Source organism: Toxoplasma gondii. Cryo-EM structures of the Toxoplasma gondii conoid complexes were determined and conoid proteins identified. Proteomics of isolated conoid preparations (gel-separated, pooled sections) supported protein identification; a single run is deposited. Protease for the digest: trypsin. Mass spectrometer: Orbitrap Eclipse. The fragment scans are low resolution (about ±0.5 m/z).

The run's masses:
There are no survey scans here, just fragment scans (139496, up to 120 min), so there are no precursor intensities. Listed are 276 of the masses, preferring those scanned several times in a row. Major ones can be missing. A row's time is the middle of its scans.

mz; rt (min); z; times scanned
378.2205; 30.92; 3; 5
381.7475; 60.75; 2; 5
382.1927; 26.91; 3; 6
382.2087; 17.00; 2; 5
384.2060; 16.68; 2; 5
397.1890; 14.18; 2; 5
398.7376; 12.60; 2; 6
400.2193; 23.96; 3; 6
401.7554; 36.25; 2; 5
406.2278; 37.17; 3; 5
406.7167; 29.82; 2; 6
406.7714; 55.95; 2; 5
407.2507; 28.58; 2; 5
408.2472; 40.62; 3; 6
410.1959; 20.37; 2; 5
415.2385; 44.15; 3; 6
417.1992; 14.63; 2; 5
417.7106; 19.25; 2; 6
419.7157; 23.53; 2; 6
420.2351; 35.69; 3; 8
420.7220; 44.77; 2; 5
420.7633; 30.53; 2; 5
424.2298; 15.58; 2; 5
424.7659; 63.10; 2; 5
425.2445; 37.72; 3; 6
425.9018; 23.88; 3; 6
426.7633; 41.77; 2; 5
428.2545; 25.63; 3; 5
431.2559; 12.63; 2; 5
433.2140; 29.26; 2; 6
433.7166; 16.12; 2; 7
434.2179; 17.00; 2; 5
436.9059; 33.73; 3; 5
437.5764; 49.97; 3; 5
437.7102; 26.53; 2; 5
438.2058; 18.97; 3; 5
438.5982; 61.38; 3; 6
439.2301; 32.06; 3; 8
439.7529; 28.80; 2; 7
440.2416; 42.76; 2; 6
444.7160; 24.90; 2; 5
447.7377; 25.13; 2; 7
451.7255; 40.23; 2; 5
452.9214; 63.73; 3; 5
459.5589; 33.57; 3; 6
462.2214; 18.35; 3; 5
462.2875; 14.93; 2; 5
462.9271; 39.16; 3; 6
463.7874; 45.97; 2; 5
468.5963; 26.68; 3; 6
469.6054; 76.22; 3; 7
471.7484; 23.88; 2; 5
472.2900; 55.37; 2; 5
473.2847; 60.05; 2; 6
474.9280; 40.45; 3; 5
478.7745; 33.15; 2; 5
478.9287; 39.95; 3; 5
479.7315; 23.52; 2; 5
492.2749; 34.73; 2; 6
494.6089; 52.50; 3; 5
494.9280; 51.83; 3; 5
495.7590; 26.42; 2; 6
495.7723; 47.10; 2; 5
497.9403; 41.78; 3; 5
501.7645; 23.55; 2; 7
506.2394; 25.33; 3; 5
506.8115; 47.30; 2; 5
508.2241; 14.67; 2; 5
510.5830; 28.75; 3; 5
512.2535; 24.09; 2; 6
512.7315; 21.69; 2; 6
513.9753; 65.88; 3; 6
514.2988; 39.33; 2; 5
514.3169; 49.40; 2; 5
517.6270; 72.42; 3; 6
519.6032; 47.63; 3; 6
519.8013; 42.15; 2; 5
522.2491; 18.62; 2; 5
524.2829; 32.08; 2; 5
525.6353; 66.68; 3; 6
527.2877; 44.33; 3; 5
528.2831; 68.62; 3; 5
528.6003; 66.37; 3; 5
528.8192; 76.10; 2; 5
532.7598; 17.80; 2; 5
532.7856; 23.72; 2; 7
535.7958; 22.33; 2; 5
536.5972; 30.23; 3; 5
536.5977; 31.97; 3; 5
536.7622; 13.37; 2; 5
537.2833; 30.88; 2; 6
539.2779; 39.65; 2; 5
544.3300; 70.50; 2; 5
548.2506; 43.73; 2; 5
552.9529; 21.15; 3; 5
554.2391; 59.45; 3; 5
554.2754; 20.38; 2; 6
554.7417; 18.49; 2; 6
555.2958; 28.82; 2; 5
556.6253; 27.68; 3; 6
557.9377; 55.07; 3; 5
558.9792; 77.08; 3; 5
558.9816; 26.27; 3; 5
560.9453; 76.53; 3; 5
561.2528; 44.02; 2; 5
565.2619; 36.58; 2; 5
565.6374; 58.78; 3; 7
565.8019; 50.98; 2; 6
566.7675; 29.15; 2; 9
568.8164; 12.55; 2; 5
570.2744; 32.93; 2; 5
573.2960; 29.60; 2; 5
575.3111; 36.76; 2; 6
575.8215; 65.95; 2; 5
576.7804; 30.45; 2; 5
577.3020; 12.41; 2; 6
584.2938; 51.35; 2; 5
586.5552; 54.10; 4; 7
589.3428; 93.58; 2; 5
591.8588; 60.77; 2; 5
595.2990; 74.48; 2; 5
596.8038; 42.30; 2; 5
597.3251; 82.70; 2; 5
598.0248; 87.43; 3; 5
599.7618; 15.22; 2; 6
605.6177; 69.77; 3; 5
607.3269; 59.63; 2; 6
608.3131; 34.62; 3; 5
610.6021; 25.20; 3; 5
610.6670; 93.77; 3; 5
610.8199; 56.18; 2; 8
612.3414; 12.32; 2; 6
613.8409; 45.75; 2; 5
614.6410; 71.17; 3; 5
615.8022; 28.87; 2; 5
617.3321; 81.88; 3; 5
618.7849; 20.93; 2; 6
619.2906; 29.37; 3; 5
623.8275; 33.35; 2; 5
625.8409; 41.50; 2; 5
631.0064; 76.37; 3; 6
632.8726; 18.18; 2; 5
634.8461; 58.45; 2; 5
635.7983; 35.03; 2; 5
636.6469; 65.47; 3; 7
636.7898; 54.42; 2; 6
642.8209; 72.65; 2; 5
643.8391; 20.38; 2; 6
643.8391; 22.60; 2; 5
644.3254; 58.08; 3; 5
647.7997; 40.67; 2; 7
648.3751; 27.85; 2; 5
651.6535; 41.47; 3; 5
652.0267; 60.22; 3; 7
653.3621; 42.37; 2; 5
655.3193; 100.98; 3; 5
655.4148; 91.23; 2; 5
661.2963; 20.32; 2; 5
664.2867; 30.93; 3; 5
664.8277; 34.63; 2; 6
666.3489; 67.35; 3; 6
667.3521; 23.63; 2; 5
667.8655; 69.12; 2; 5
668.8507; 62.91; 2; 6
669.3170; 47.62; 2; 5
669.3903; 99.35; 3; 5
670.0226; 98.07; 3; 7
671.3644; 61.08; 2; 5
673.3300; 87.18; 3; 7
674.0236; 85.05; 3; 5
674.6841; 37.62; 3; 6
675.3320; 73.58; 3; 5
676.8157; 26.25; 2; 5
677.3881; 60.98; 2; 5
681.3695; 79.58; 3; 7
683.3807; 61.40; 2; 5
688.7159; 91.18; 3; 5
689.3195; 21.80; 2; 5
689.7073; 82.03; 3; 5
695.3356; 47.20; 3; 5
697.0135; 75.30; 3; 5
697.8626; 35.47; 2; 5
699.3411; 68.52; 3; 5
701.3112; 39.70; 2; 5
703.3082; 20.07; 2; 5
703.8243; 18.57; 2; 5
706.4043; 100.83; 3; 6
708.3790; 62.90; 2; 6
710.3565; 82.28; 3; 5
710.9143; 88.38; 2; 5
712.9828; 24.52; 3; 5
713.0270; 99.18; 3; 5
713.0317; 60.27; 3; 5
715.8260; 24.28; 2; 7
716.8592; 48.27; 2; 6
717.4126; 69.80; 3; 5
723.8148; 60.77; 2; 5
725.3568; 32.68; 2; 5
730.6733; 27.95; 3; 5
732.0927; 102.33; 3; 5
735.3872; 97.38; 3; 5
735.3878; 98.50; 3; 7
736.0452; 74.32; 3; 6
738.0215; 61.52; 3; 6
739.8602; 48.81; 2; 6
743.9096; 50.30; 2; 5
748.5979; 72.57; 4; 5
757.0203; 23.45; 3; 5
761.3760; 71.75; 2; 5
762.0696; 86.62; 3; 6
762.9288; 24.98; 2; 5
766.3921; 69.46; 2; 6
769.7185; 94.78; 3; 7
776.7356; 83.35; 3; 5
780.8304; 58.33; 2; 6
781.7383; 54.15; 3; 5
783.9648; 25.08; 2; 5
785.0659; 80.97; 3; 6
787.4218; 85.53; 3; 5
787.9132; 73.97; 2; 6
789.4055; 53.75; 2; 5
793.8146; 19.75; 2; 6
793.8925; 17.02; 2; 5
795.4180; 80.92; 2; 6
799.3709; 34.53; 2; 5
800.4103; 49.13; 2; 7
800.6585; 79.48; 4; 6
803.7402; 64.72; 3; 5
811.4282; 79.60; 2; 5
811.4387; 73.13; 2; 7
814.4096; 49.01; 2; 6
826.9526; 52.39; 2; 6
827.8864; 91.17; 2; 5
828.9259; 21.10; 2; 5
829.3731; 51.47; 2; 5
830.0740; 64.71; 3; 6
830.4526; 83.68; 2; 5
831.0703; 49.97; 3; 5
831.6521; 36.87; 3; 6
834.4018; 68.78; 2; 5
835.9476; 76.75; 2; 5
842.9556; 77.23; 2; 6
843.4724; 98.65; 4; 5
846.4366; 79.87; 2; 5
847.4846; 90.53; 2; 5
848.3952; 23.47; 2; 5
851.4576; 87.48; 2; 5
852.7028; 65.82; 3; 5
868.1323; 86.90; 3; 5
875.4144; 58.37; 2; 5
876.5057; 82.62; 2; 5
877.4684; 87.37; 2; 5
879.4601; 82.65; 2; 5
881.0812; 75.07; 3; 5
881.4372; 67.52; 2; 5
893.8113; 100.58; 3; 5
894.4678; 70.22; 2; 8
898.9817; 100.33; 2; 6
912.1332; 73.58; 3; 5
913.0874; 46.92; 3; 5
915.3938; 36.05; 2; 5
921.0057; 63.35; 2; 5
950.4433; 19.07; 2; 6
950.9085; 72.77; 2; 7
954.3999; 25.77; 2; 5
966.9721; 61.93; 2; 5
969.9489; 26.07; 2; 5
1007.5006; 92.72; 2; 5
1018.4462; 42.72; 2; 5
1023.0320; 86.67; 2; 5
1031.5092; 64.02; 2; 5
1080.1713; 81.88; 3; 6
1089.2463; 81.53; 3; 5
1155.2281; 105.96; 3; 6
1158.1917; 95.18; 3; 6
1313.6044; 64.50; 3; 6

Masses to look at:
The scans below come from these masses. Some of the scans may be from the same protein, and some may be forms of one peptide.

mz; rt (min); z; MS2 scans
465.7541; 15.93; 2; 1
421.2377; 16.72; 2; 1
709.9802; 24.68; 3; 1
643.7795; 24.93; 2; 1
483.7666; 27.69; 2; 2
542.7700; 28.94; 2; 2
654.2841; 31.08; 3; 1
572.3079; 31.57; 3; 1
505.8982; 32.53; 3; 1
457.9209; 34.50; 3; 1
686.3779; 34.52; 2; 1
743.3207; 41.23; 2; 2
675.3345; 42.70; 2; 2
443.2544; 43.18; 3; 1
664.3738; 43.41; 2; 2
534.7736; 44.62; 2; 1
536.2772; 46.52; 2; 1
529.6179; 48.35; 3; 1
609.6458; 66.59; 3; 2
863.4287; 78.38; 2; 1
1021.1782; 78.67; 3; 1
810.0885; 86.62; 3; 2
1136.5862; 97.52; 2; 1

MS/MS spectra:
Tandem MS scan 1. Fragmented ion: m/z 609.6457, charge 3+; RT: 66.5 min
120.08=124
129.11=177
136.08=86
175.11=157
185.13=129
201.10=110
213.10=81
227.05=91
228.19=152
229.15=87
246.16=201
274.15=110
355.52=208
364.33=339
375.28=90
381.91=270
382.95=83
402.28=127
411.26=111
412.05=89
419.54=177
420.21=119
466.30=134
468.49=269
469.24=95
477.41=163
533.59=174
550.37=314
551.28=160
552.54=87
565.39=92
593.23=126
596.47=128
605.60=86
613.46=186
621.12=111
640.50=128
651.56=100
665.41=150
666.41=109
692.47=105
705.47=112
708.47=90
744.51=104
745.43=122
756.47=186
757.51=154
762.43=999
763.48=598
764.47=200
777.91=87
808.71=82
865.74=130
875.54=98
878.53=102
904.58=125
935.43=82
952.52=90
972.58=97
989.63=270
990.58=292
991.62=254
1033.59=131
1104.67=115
Marked peaks: 175.11 (y1 +R), 550.37 (y4 +LFD), 665.41 (y5 +D), 762.43 (y6 +P), 381.91 (y6^2), 875.54 (y7 +L), 989.63 (y8 +N), 274.15 (b2 +C(+57.02)I), 402.28 (b3 +K), 613.46 (b5 +PN), 952.52 (b8 +PQN), 533.59 (b9^2 +L), 745.43 (y6-17), 972.58 (y8-17), 692.47 (b6-18), 246.16 (a2), 420.21 (y3-17 or b7^2), 120.08 (imm F), 763.48 (y6 13C)
Plausible peptides: {"C(+57.02)IKPNPQNLPDLFDR": 0.99}
Source protein: Myosin F (TGME49_278870, A0A125YRU2)

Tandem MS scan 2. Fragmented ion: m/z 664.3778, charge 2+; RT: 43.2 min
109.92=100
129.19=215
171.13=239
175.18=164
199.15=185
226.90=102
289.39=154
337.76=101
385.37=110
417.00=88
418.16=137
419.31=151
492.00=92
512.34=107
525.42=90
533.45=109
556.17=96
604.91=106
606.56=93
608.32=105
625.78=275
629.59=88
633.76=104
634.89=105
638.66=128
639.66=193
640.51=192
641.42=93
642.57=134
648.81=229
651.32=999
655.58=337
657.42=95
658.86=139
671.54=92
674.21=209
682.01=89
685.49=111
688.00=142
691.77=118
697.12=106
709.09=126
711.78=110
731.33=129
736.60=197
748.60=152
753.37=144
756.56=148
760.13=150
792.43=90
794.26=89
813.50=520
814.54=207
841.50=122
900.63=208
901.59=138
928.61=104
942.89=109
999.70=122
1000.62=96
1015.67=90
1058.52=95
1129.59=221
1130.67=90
Marked peaks: 175.18 (y1 +R), 512.34 (y4 +SHI), 753.37 (y6 +LQ), 900.63 (y7 +F), 999.70 (y8 +V), 655.58 (p-18^2), 901.59 (y7 13C), 1000.62 (y8 13C)
Plausible peptides: {"QTVVFLQSHIR": 0.90}
Source protein: Myosin F (TGME49_278870, A0A125YRU2)

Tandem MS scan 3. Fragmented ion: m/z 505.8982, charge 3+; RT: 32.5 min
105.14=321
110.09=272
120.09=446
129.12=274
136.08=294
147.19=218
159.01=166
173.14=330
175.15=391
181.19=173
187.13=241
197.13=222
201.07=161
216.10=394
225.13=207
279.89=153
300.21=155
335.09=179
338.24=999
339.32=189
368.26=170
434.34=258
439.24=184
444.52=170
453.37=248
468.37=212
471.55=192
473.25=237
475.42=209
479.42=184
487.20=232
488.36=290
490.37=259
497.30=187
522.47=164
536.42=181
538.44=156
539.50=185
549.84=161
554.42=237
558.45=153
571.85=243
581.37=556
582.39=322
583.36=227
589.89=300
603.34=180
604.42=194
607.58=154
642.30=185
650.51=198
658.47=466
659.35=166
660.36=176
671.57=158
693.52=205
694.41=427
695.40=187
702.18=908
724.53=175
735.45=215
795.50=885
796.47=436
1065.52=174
Marked peaks: 175.15 (y1 +R), 453.37 (y3 +DY), 658.47 (y9^2), 702.18 (y10^2 +S), 201.07 (b2 +LS), 671.57 (b10^2), 173.14 (a2), 338.24 (y2 or b3), 589.89 (y8^2 or b9^2), 110.09 (imm H), 120.09 (imm F), 136.08 (imm Y)
Plausible peptides: {"LSHRDC(+57.02)FFDYR": 0.99}
Source protein: Myosin F (TGME49_278870, A0A125YRU2)

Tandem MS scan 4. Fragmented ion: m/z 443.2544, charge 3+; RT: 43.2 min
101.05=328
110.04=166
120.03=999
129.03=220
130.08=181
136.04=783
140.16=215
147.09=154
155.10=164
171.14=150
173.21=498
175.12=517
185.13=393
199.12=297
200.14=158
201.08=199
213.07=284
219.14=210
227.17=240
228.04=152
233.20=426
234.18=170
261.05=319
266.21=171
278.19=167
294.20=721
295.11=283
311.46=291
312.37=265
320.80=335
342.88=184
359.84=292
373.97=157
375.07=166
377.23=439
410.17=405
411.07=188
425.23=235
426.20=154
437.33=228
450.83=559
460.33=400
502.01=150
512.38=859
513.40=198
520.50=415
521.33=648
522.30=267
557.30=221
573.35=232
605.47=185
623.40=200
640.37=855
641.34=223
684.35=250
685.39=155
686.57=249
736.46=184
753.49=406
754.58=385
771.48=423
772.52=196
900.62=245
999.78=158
Same neutral mass as scan 2, at another charge and at about the same time. Recurring here: scan 2's y1, y4, y6, y7 and y8.
Marked peaks: 175.12 (y1 +R), 425.23 (y3 +HI), 512.38 (y4 +S), 640.37 (y5 +Q), 320.80 (y5^2), 753.49 (y6 +L), 377.23 (y6^2), 900.62 (y7 +F), 450.83 (y7^2), 999.78 (y8 +V), 557.30 (b5-18), 101.05 (a1), 213.07 (b2-17 or y3^2), 437.33 (p-18^3), 110.04 (imm H), 120.03 (imm F), 513.40 (y4 13C), 641.34 (y5 13C)
Plausible peptides: {"QTVVFLQSHIR": 0.99}
Source protein: Myosin F (TGME49_278870, A0A125YRU2)

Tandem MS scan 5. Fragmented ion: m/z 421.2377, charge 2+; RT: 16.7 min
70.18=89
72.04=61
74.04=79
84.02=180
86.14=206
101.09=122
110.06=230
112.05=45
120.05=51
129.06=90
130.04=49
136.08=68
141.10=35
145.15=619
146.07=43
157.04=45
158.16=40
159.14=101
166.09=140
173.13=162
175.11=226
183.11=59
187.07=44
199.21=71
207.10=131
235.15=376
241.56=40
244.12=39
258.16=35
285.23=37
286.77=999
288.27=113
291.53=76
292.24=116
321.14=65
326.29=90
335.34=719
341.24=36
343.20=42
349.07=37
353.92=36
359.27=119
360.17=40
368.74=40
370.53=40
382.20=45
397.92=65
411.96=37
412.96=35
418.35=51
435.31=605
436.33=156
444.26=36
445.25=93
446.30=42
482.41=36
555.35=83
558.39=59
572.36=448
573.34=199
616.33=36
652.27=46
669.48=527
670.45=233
Marked peaks: 175.11 (y1 +R), 288.27 (y2 +I), 435.31 (y3 +F), 572.36 (y4 +H), 286.77 (y4^2), 669.48 (y5 +P), 335.34 (y5^2), 173.13 (b2 +TA), 418.35 (y3-17), 555.35 (y4-17), 74.04 (a1), 145.15 (a2), 70.18 (imm P), 86.14 (imm L/I), 110.06 (imm H), 120.05 (imm F), 436.33 (y3 13C), 573.34 (y4 13C), 670.45 (y5 13C)
Plausible peptides: {"TAPHFIR": 0.99}
Source protein: Myosin F (TGME49_278870, A0A125YRU2)

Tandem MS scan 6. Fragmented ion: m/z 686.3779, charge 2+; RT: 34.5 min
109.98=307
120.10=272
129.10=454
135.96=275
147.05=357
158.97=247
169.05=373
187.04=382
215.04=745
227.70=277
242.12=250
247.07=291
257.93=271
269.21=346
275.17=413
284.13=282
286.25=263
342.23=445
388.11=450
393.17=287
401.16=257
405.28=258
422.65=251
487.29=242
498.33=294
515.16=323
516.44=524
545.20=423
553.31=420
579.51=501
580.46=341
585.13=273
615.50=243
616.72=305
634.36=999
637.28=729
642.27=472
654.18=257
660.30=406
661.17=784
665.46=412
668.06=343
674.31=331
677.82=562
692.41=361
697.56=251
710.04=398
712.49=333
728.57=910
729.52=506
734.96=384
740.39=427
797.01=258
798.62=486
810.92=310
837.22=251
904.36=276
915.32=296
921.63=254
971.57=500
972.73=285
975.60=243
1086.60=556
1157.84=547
Marked peaks: 147.05 (y1 +K), 275.17 (y2 +K), 388.11 (y3 +L), 516.44 (y4 +Q), 615.50 (y5 +V), 728.57 (y6 +L), 971.57 (y8 +NE), 1086.60 (y9 +D), 1157.84 (y10 +A), 579.51 (y10^2), 215.04 (b2 +VD), 286.25 (b3 +A), 401.16 (b4 +D), 515.16 (b5 +N), 129.10 (y1-18), 187.04 (a2), 487.29 (a5), 498.33 (y4-18 or b5-17), 729.52 (y6 13C), 972.73 (y8 13C)
Plausible peptides: {"VDADNELVQLKK": 0.99}
Source protein: Myosin F (TGME49_278870, A0A125YRU2)

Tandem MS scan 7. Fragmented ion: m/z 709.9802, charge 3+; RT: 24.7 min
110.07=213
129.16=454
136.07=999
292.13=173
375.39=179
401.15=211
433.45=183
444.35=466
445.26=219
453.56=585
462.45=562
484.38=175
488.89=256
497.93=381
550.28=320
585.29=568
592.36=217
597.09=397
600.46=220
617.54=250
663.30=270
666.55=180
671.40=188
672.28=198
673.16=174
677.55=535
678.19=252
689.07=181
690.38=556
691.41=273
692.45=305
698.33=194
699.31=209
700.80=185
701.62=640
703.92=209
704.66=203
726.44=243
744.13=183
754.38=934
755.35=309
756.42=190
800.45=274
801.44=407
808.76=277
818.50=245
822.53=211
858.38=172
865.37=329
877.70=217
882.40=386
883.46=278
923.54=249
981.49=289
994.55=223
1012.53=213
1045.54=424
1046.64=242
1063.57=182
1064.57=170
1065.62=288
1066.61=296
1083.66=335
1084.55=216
Marked peaks: 550.28 (y4), 754.38 (y6 +GM(+15.99)), 882.40 (y7 +Q), 1045.54 (y8 +Y), 1012.53 (b10), 1083.66 (b11 +A), 129.16 (y1-18), 865.37 (y7-17), 444.35 (b4-18), 592.36 (b5-17), 923.54 (b9-18), 994.55 (b10-18), 497.93 (b10-18^2), 1065.62 (b11-18), 1066.61 (b11-17), 462.45 (b4 or b9-18^2), 110.07 (imm H), 136.07 (imm Y), 755.35 (y6 13C), 1046.64 (y8 13C), 1084.55 (b11 13C)
Plausible peptides: {"QPHVFASSSAAYQGM(+15.99)C(+57.02)NEK": 0.90}
Source protein: Myosin F (TGME49_278870, A0A125YRU2)

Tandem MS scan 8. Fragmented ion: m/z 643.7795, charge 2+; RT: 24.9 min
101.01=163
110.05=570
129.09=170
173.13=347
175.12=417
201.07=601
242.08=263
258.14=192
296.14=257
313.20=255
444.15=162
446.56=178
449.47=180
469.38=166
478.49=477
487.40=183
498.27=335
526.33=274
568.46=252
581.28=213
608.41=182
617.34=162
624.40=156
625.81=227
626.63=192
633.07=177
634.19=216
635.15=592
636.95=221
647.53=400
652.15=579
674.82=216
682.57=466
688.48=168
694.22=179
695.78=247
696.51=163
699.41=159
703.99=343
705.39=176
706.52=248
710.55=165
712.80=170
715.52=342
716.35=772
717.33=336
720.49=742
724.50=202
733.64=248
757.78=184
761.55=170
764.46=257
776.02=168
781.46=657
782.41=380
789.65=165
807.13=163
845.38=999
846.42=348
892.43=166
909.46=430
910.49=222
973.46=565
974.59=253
Marked peaks: 175.12 (y1 +R), 498.27 (y3 +C(+57.02)Y), 716.35 (y5 +AM(+15.99)), 845.38 (y6 +E), 973.46 (y7 +Q), 487.40 (y7^2), 201.07 (b2 +EA), 296.14 (b3-18), 624.40 (b6-18), 173.13 (a2), 635.15 (p-18^2), 717.33 (y5 13C), 846.42 (y6 13C), 974.59 (y7 13C)
Plausible peptides: {"EALQEAM(+15.99)C(+57.02)YR": 0.99}
Source protein: Myosin F (TGME49_278870, A0A125YRU2)

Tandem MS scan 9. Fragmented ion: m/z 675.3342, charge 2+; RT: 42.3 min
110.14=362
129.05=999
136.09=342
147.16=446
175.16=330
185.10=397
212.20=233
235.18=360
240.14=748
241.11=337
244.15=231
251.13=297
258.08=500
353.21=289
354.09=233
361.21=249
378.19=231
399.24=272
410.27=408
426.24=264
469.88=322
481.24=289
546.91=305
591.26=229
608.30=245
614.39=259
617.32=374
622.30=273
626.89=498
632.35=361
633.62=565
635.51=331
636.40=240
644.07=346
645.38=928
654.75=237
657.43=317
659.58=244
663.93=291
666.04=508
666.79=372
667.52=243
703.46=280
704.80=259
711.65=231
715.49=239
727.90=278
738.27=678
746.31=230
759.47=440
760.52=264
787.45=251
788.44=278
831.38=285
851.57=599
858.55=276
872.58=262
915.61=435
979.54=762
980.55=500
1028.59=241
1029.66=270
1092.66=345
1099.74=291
Marked peaks: 147.16 (y1 +K), 361.21 (y3 +VD), 591.26 (y5 +ET), 738.27 (y6 +M(+15.99)), 851.57 (y7 +L), 426.24 (y7^2), 979.54 (y9 +GA), 1092.66 (y10 +L), 546.91 (y10^2), 258.08 (b2 +EQ), 759.47 (b7), 244.15 (y2-18), 240.14 (b2-18), 353.21 (b3-18), 410.27 (b4-18), 481.24 (b5-18), 666.04 (p-18^2), 760.52 (b7 13C), 980.55 (y9 13C)
Plausible peptides: {"EQLGALM(+15.99)ETVDK": 0.99}
Source protein: Myosin F (TGME49_278870, A0A125YRU2)

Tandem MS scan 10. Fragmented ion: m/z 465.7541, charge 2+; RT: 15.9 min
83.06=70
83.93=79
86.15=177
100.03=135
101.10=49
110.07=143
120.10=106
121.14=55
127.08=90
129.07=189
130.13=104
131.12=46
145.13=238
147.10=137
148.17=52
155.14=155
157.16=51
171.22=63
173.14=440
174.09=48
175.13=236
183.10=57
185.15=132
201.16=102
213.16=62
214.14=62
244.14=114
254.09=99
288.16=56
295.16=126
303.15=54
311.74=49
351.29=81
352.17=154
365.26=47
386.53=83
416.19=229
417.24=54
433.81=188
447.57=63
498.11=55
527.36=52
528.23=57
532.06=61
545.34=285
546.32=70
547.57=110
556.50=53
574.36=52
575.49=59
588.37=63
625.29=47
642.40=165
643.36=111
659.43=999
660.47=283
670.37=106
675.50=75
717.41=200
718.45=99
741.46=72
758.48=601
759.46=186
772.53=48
Marked peaks: 175.13 (y1 +R), 288.16 (y2 +L), 416.19 (y3 +Q), 545.34 (y4 +E), 659.43 (y5 +N), 758.48 (y6 +V), 173.14 (b2 +AT), 157.16 (y1-18), 527.36 (y4-18), 528.23 (y4-17), 642.40 (y5-17), 741.46 (y6-17), 155.14 (b2-18), 625.29 (b6-18), 145.13 (a2), 244.14 (a3), 86.15 (imm L/I), 417.24 (y3 13C), 546.32 (y4 13C), 660.47 (y5 13C), 759.46 (y6 13C)
Plausible peptides: {"ATVNEQLR": 0.99}
Source protein: Myosin F (TGME49_278870, A0A125YRU2)

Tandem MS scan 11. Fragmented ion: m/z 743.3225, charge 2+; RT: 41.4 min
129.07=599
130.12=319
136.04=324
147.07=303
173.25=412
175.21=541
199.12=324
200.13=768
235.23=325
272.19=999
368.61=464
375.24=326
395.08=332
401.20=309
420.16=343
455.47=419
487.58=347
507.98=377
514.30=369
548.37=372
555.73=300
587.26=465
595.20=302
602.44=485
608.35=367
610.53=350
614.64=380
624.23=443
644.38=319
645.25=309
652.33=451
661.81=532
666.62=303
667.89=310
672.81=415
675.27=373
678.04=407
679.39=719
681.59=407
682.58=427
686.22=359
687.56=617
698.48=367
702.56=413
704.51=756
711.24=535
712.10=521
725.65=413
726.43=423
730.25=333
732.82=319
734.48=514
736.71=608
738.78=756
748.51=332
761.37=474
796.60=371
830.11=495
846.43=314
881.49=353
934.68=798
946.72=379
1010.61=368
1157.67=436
Marked peaks: 175.21 (y1 +R), 272.19 (y2 +P), 401.20 (y3 +E), 548.37 (y4 +F), 748.51 (y6 +SL), 1010.61 (y8 +DM(+15.99)), 1157.67 (y9 +M(+15.99)), 200.13 (b2 +AQ), 734.48 (p-18^2)
Plausible peptides: {"AQEM(+15.99)DM(+15.99)SLFEPR": 0.99}
Source protein: Myosin F (TGME49_278870, A0A125YRU2)

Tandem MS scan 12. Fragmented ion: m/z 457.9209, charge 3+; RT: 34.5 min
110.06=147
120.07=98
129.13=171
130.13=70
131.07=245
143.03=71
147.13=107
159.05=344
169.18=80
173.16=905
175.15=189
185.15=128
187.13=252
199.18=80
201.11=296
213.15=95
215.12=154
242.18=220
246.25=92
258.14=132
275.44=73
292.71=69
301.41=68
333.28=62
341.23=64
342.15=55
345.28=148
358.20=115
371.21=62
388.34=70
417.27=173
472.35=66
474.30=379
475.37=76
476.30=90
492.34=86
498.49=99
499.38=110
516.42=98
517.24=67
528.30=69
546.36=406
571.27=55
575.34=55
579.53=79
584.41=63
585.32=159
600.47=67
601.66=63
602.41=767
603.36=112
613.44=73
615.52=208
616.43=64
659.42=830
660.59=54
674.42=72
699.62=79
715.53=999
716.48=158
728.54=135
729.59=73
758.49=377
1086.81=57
Same neutral mass as scan 6, in a different charge state and at about the same time. The peaks in common include that scan's b2, y1, y3, y4, y5, y6, y9 and y10^2.
Marked peaks: 147.13 (y1 +K), 388.34 (y3 +LK), 516.42 (y4 +Q), 615.52 (y5 +V), 728.54 (y6 +L), 1086.81 (y9 +DNE), 579.53 (y10^2 +A), 215.12 (b2 +VD), 613.44 (b11^2), 129.13 (y1-18), 499.38 (y4-17), 187.13 (a2), 616.43 (y5 13C), 729.59 (y6 13C)
Plausible peptides: {"VDADNELVQLKK": 0.90}
Source protein: Myosin F (TGME49_278870, A0A125YRU2)

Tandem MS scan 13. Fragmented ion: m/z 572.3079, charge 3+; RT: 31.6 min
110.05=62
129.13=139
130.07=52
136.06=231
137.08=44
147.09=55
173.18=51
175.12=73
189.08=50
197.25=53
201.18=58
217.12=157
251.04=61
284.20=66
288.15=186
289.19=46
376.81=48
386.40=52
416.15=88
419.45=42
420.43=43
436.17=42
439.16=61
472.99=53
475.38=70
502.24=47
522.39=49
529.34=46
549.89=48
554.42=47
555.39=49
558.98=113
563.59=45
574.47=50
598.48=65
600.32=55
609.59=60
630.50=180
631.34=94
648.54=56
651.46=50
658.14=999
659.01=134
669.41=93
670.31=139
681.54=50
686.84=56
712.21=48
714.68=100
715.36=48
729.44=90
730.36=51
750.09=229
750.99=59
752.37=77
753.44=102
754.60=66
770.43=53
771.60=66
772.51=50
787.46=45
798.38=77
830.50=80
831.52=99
Marked peaks: 175.12 (y1 +R), 558.98 (y11^2), 658.14 (y13^2 +PT), 714.68 (y14^2 +L), 750.09 (y15^2 +A), 217.12 (b2 +SE), 288.15 (b3 +A), 189.08 (a2)
Plausible peptides: {"SEALPTSAVSRPSSAVR": 0.99}
Source protein: AP2 domain transcription factor AP2X-1 (AP2X1, S8G6D4)

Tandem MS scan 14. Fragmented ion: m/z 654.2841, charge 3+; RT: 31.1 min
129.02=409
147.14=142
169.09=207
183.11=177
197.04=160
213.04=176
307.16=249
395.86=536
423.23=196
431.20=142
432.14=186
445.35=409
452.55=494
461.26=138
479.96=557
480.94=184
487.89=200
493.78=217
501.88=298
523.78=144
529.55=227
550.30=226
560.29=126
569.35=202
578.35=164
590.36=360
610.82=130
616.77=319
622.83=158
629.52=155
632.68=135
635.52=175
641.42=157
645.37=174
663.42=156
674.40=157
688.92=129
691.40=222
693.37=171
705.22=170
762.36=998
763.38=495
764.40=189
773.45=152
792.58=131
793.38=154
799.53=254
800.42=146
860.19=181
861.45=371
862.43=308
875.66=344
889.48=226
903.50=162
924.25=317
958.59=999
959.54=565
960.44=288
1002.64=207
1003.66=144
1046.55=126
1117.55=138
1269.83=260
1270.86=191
Marked peaks: 147.14 (y1 +K), 307.16 (y2 +C(+57.02)), 569.35 (y4 +YV), 799.53 (y6 +TE), 1046.55 (y8 +SC(+57.02)), 523.78 (y8^2), 1117.55 (y9 +A), 674.40 (b7), 773.45 (b8 +V), 1002.64 (b11 +AAS), 501.88 (b11^2), 632.68 (b13^2 +C(+57.02)T), 635.52 (y11-18^2), 169.09 (b2-17), 800.42 (y6 13C), 1003.66 (b11 13C)
Plausible peptides: {"ANSEGSQVAASC(+57.02)TEYVC(+57.02)K": 0.99}
Source protein: Myosin F (TGME49_278870, A0A125YRU2)

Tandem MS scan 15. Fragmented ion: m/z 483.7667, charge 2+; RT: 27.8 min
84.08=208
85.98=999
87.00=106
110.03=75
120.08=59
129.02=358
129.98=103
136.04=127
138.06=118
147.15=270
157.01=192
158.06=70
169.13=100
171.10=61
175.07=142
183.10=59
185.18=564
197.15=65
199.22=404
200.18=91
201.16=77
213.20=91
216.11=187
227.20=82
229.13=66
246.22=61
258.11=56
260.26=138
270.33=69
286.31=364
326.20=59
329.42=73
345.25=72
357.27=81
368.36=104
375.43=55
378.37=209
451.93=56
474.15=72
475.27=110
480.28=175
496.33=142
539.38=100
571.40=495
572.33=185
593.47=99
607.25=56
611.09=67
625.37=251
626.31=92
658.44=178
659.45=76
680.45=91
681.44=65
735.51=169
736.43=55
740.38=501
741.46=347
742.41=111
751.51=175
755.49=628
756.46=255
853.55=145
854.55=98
Marked peaks: 147.15 (y1 +K), 260.26 (y2 +L), 480.28 (y4 +GY), 593.47 (y5 +I), 680.45 (y6 +S), 751.51 (y7 +A), 216.11 (b2 +TN), 357.27 (b4-17), 85.98 (imm L/I), 136.04 (imm Y)
Plausible peptides: {"TNASIGYLK": 0.99}
Source protein: Myosin F (TGME49_278870, A0A125YRU2)

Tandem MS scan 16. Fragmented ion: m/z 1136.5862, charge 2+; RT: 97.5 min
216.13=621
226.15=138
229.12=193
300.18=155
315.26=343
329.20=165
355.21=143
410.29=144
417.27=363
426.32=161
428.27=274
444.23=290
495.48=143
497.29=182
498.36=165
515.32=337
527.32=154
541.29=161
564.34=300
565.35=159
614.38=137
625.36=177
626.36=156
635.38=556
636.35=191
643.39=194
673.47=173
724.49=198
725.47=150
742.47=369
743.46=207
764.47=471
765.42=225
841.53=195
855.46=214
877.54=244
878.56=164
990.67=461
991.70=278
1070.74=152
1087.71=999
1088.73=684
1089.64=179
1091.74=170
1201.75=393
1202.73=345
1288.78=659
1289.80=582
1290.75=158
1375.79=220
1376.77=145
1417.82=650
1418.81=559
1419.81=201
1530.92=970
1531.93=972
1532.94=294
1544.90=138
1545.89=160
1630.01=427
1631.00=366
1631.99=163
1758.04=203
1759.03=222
Marked peaks: 417.27 (y4), 564.34 (y5 +F), 635.38 (y6 +A), 764.47 (y7 +E), 877.54 (y8 +L), 990.67 (y9 +L), 1087.71 (y10 +P), 1201.75 (y11 +N), 1288.78 (y12 +S), 1417.82 (y13 +E), 1530.92 (y14 +L), 1630.01 (y15 +V), 1758.04 (y16 +Q), 216.13 (b2 +SQ), 315.26 (b3 +V), 444.23 (b4 +E), 515.32 (b5 +A), 643.39 (b6 +Q), 742.47 (b7 +V), 855.46 (b8 +L), 1070.74 (y10-17), 426.32 (b4-18), 497.29 (b5-18), 625.36 (b6-18), 724.49 (b7-18), 636.35 (y6 13C), 743.46 (b7 13C), 765.42 (y7 13C), 878.56 (y8 13C), 991.70 (y9 13C), 1088.73 (y10 13C), 1202.73 (y11 13C), 1289.80 (y12 13C), 1418.81 (y13 13C), 1531.93 (y14 13C), 1631.00 (y15 13C), 1759.03 (y16 13C)
Plausible peptides: {"SQVEAQVLESNPLLEAFGNAR": 0.99}
Source protein: Myosin F (TGME49_278870, A0A125YRU2)

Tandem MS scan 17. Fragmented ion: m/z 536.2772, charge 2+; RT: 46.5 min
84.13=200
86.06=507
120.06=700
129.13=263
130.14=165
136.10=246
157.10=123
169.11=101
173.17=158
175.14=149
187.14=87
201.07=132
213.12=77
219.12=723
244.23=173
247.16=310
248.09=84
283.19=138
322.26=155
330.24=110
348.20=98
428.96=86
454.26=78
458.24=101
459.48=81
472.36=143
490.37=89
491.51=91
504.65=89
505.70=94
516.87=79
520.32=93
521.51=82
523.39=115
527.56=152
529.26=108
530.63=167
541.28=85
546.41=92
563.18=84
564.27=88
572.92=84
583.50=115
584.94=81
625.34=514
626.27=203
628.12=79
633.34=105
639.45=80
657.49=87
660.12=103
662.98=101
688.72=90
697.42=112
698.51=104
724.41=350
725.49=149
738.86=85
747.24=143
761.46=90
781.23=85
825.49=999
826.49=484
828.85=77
Marked peaks: 175.14 (y1 +R), 322.26 (y2 +F), 625.34 (y5 +SSE), 724.41 (y6 +V), 825.49 (y7 +T), 247.16 (b2 +FV), 348.20 (b3 +T), 520.32 (y4-18), 330.24 (b3-18), 219.12 (a2), 527.56 (p-18^2), 626.27 (y5 13C), 725.49 (y6 13C), 826.49 (y7 13C)
Plausible peptides: {"FVTVSSEFR": 0.85, "another sequence or form": 0.15}
Source protein: Myosin F (TGME49_278870, A0A125YRU2)

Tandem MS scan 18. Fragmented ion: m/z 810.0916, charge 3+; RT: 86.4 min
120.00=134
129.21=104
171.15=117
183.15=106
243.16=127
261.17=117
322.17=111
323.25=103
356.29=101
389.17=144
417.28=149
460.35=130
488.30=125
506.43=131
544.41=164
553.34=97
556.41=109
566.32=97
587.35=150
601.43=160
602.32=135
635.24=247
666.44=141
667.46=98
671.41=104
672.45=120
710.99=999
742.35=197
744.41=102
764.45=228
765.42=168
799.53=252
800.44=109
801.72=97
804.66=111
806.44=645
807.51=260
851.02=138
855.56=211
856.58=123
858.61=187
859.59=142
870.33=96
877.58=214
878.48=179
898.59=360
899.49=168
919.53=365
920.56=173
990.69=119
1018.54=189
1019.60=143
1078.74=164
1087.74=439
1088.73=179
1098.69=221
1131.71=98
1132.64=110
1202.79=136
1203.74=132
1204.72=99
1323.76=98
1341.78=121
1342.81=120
Relative to scan 16, this peptide measures about 156.10 Da heavier. The peaks in common include that scan's y4, y7, y8, y9 and y10. Moved by the same mass: that scan's b6 to 799.53 (b7 here), b7 to 898.59 (b8 here).
Marked peaks: 417.28 (y4), 764.45 (y7 +EAF), 877.58 (y8 +L), 990.69 (y9 +L), 1087.74 (y10 +P), 544.41 (y10^2), 601.43 (y11^2 +N), 799.53 (b7), 898.59 (b8 +V), 506.43 (b9^2 +L), 1341.78 (b12 +ESN), 806.44 (y15-18^2), 1323.76 (b12-18), 710.99 (b13-18^2), 129.21 (a1), 671.41 (b6 or b12^2), 800.44 (b7 13C), 899.49 (b8 13C), 1088.73 (y10 13C), 1342.81 (b12 13C)
Plausible peptides: {"RSQVEAQVLESNPLLEAFGNAR": 0.98}
Source protein: Myosin F (TGME49_278870, A0A125YRU2)

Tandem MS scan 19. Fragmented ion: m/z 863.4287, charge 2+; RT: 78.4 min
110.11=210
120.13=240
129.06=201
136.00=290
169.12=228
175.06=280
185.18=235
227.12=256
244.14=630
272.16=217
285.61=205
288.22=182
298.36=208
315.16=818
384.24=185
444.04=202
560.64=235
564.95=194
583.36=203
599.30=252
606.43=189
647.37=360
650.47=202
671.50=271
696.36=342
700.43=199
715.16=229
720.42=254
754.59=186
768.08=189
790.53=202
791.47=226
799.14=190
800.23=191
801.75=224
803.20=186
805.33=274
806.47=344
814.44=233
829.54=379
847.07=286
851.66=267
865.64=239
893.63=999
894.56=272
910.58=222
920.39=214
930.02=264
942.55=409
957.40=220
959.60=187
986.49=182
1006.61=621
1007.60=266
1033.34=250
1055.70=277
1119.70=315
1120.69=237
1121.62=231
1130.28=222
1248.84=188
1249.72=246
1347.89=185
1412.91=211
Marked peaks: 175.06 (y1 +R), 806.47 (y7), 893.63 (y8 +S), 1006.61 (y9 +L), 1119.70 (y10 +I), 560.64 (y10^2), 1248.84 (y11 +E), 244.14 (b2 +NE), 315.16 (b3 +A), 720.42 (b6 +YEI), 920.39 (b8 +LS), 227.12 (b2-17), 136.00 (imm Y), 894.56 (y8 13C), 1007.60 (y9 13C), 1120.69 (y10 13C)
Plausible peptides: {"NEAYEILSANLM(+15.99)SVR": 0.99}
Source protein: Myosin F (TGME49_278870, A0A125YRU2)

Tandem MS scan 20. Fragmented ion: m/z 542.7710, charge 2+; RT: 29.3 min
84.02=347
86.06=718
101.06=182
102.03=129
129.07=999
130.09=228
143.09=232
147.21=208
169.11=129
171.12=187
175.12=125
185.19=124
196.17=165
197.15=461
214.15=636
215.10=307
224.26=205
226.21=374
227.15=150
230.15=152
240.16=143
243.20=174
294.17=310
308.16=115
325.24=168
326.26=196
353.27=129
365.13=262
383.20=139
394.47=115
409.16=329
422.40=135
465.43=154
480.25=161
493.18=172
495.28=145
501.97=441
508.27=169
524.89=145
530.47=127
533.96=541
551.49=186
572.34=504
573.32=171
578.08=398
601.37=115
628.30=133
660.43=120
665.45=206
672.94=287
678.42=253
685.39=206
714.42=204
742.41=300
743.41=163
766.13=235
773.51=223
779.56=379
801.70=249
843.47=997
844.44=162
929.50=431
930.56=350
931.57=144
Marked peaks: 147.21 (y1 +K), 294.17 (y2 +M(+15.99)), 409.16 (y3 +D), 572.34 (y4 +Y), 685.39 (y5 +L), 742.41 (y6 +G), 843.47 (y7 +T), 422.40 (y7^2), 129.07 (y1-18), 224.26 (b2-18), 325.24 (b3-18), 326.26 (b3-17), 383.20 (b4-17), 495.28 (b5-18), 773.51 (b7-18), 101.06 (a1), 214.15 (a2), 533.96 (p-18^2), 86.06 (imm L/I), 573.32 (y4 13C), 743.41 (y6 13C), 844.44 (y7 13C)
Plausible peptides: {"QITGLYDM(+15.99)K": 0.99}
Source protein: Myosin F (TGME49_278870, A0A125YRU2)

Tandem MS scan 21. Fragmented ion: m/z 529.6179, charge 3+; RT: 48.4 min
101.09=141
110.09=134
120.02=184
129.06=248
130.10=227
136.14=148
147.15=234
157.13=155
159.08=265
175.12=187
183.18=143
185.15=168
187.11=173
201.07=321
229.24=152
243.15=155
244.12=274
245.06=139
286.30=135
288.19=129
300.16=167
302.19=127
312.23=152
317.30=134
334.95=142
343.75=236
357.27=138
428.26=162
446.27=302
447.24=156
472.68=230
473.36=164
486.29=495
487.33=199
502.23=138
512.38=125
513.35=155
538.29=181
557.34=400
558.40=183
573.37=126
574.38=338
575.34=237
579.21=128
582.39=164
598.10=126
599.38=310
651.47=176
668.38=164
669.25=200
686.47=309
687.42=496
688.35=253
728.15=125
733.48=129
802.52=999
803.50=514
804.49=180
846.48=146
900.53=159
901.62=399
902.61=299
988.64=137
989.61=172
Marked peaks: 147.15 (y1 +K), 317.30 (y3 +AV), 446.27 (y4 +E), 574.38 (y5 +Q), 687.42 (y6 +L), 802.52 (y7 +D), 901.62 (y8 +V), 988.64 (y9 +S), 243.15 (b2 +NK), 486.29 (b4 +DQ), 599.38 (b5 +L), 686.47 (b6 +S), 343.75 (b6^2), 900.53 (b8 +VD), 229.24 (y2-17), 428.26 (y4-18), 557.34 (y5-17), 582.39 (b5-17), 668.38 (b6-18), 300.16 (b5^2 or y3-17), 487.33 (b4 13C), 558.40 (y5-17 13C), 688.35 (y6 13C), 803.50 (y7 13C)
Plausible peptides: {"NKDQLSVDLQEAVK": 0.99}
Source protein: Myosin F (TGME49_278870, A0A125YRU2)

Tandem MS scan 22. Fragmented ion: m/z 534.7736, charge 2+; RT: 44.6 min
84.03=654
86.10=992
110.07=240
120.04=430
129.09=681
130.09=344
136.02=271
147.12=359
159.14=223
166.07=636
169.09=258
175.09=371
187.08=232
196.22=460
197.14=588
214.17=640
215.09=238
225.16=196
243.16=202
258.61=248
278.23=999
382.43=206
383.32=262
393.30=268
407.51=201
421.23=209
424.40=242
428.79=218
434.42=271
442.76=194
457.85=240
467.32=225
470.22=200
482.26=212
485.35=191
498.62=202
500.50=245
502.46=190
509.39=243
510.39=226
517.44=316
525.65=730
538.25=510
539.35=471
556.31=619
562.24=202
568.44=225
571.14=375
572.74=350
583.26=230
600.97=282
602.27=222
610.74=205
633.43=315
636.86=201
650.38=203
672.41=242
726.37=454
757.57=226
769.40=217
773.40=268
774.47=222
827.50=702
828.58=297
Relative to scan 20, the neutral mass is about 15.99 Da lighter. Recurring here: that scan's y1. Moved by the same mass: that scan's y2 to 278.23, y3 to 393.30, y4 to 556.31, y6 to 726.37, y7 to 827.50.
Marked peaks: 147.12 (y1 +K), 278.23 (y2 +M), 393.30 (y3 +D), 556.31 (y4 +Y), 726.37 (y6 +GL), 827.50 (y7 +T), 129.09 (y1-18), 225.16 (b2-17), 383.32 (b4-17), 773.40 (b7-18), 214.17 (a2), 485.35 (a5), 525.65 (p-18^2), 86.10 (imm L/I), 136.02 (imm Y), 828.58 (y7 13C)
Plausible peptides: {"QITGLYDMK": 0.99}
Source protein: Myosin F (TGME49_278870, A0A125YRU2)

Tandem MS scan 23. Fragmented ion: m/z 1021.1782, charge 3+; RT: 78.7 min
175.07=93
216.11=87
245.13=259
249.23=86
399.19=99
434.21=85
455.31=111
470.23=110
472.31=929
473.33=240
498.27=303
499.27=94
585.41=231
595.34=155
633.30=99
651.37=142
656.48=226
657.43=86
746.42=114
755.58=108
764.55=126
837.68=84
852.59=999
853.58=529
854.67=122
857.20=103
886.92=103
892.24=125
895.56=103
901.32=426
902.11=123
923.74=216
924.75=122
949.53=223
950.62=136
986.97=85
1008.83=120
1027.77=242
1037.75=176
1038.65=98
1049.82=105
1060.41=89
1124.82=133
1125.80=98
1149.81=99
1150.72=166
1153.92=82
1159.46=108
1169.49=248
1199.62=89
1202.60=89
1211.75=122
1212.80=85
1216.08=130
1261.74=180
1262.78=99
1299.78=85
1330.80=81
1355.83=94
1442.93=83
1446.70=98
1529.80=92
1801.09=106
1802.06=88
Marked peaks: 175.07 (y1 +R), 472.31 (y4 +PIS), 585.41 (y5 +L), 656.48 (y6 +A), 755.58 (y7 +V), 852.59 (y8 +P), 923.74 (y9 +A), 1037.75 (y10 +N), 1124.82 (y11 +S), 1211.75 (y12 +S), 1355.83 (y14 +GS), 1442.93 (y15 +S), 1529.80 (y16 +S), 1801.09 (y19 +PSS), 901.32 (y19^2), 1027.77 (y22^2 +PGV), 1149.81 (y24^2 +PM(+15.99)), 651.37 (b6), 764.55 (b7 +L), 1261.74 (b12), 245.13 (y2-17), 455.31 (y4-17), 892.24 (y19-18^2), 633.30 (b6-18), 746.42 (b7-18), 249.23 (a2), 1330.80 (a13), 473.33 (y4 13C), 657.43 (y6 13C), 853.58 (y8 13C), 924.75 (y9 13C), 1038.65 (y10 13C), 1125.80 (y11 13C), 1212.80 (y12 13C), 1262.78 (b12 13C), 1802.06 (y19 13C)
Plausible peptides: {"YIASSELPM(+15.99)PGVPSSSSGSSSNAPVALPISR": 0.99}
Source protein: Myosin F (TGME49_278870, A0A125YRU2)

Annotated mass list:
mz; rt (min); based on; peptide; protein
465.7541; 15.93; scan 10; ATVNEQLR; Myosin F (A0A125YRU2)
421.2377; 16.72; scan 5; TAPHFIR; Myosin F (A0A125YRU2)
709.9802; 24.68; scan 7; QPHVFASSSAAYQGM(+15.99)C(+57.02)NEK; Myosin F (A0A125YRU2)
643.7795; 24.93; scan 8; EALQEAM(+15.99)C(+57.02)YR; Myosin F (A0A125YRU2)
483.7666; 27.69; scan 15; TNASIGYLK; Myosin F (A0A125YRU2)
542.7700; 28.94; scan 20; QITGLYDM(+15.99)K; Myosin F (A0A125YRU2)
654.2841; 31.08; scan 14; ANSEGSQVAASC(+57.02)TEYVC(+57.02)K; Myosin F (A0A125YRU2)
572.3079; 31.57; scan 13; SEALPTSAVSRPSSAVR; AP2X1
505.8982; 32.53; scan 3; LSHRDC(+57.02)FFDYR; Myosin F (A0A125YRU2)
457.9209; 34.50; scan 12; VDADNELVQLKK; Myosin F (A0A125YRU2)
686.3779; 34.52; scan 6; VDADNELVQLKK; Myosin F (A0A125YRU2)
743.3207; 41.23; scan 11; AQEM(+15.99)DM(+15.99)SLFEPR; Myosin F (A0A125YRU2)
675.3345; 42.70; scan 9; EQLGALM(+15.99)ETVDK; Myosin F (A0A125YRU2)
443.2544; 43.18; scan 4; QTVVFLQSHIR; Myosin F (A0A125YRU2)
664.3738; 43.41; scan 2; QTVVFLQSHIR; Myosin F (A0A125YRU2)
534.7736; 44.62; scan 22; QITGLYDMK; Myosin F (A0A125YRU2)
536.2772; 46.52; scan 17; FVTVSSEFR; Myosin F (A0A125YRU2)
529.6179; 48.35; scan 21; NKDQLSVDLQEAVK; Myosin F (A0A125YRU2)
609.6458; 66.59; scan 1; C(+57.02)IKPNPQNLPDLFDR; Myosin F (A0A125YRU2)
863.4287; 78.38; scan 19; NEAYEILSANLM(+15.99)SVR; Myosin F (A0A125YRU2)
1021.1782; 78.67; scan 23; YIASSELPM(+15.99)PGVPSSSSGSSSNAPVALPISR; Myosin F (A0A125YRU2)
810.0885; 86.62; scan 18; RSQVEAQVLESNPLLEAFGNAR; Myosin F (A0A125YRU2)
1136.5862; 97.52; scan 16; SQVEAQVLESNPLLEAFGNAR; Myosin F (A0A125YRU2)

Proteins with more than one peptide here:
- Scans 1, 2, 3, 4, 5, 6, 7, 8, 9, 10, 11, 12, 14, 15, 16, 17, 18, 19, 20, 21, 22 and 23: 19 peptides of Myosin F (TGME49_278870, A0A125YRU2). These scans cover residues 57-68, 131-139, 144-193, 230-251, 344-355, 418-435, 445-454, 495-503, 650-663, 693-743, 762-772, 835-849 and 874-884 of its 1953 residues.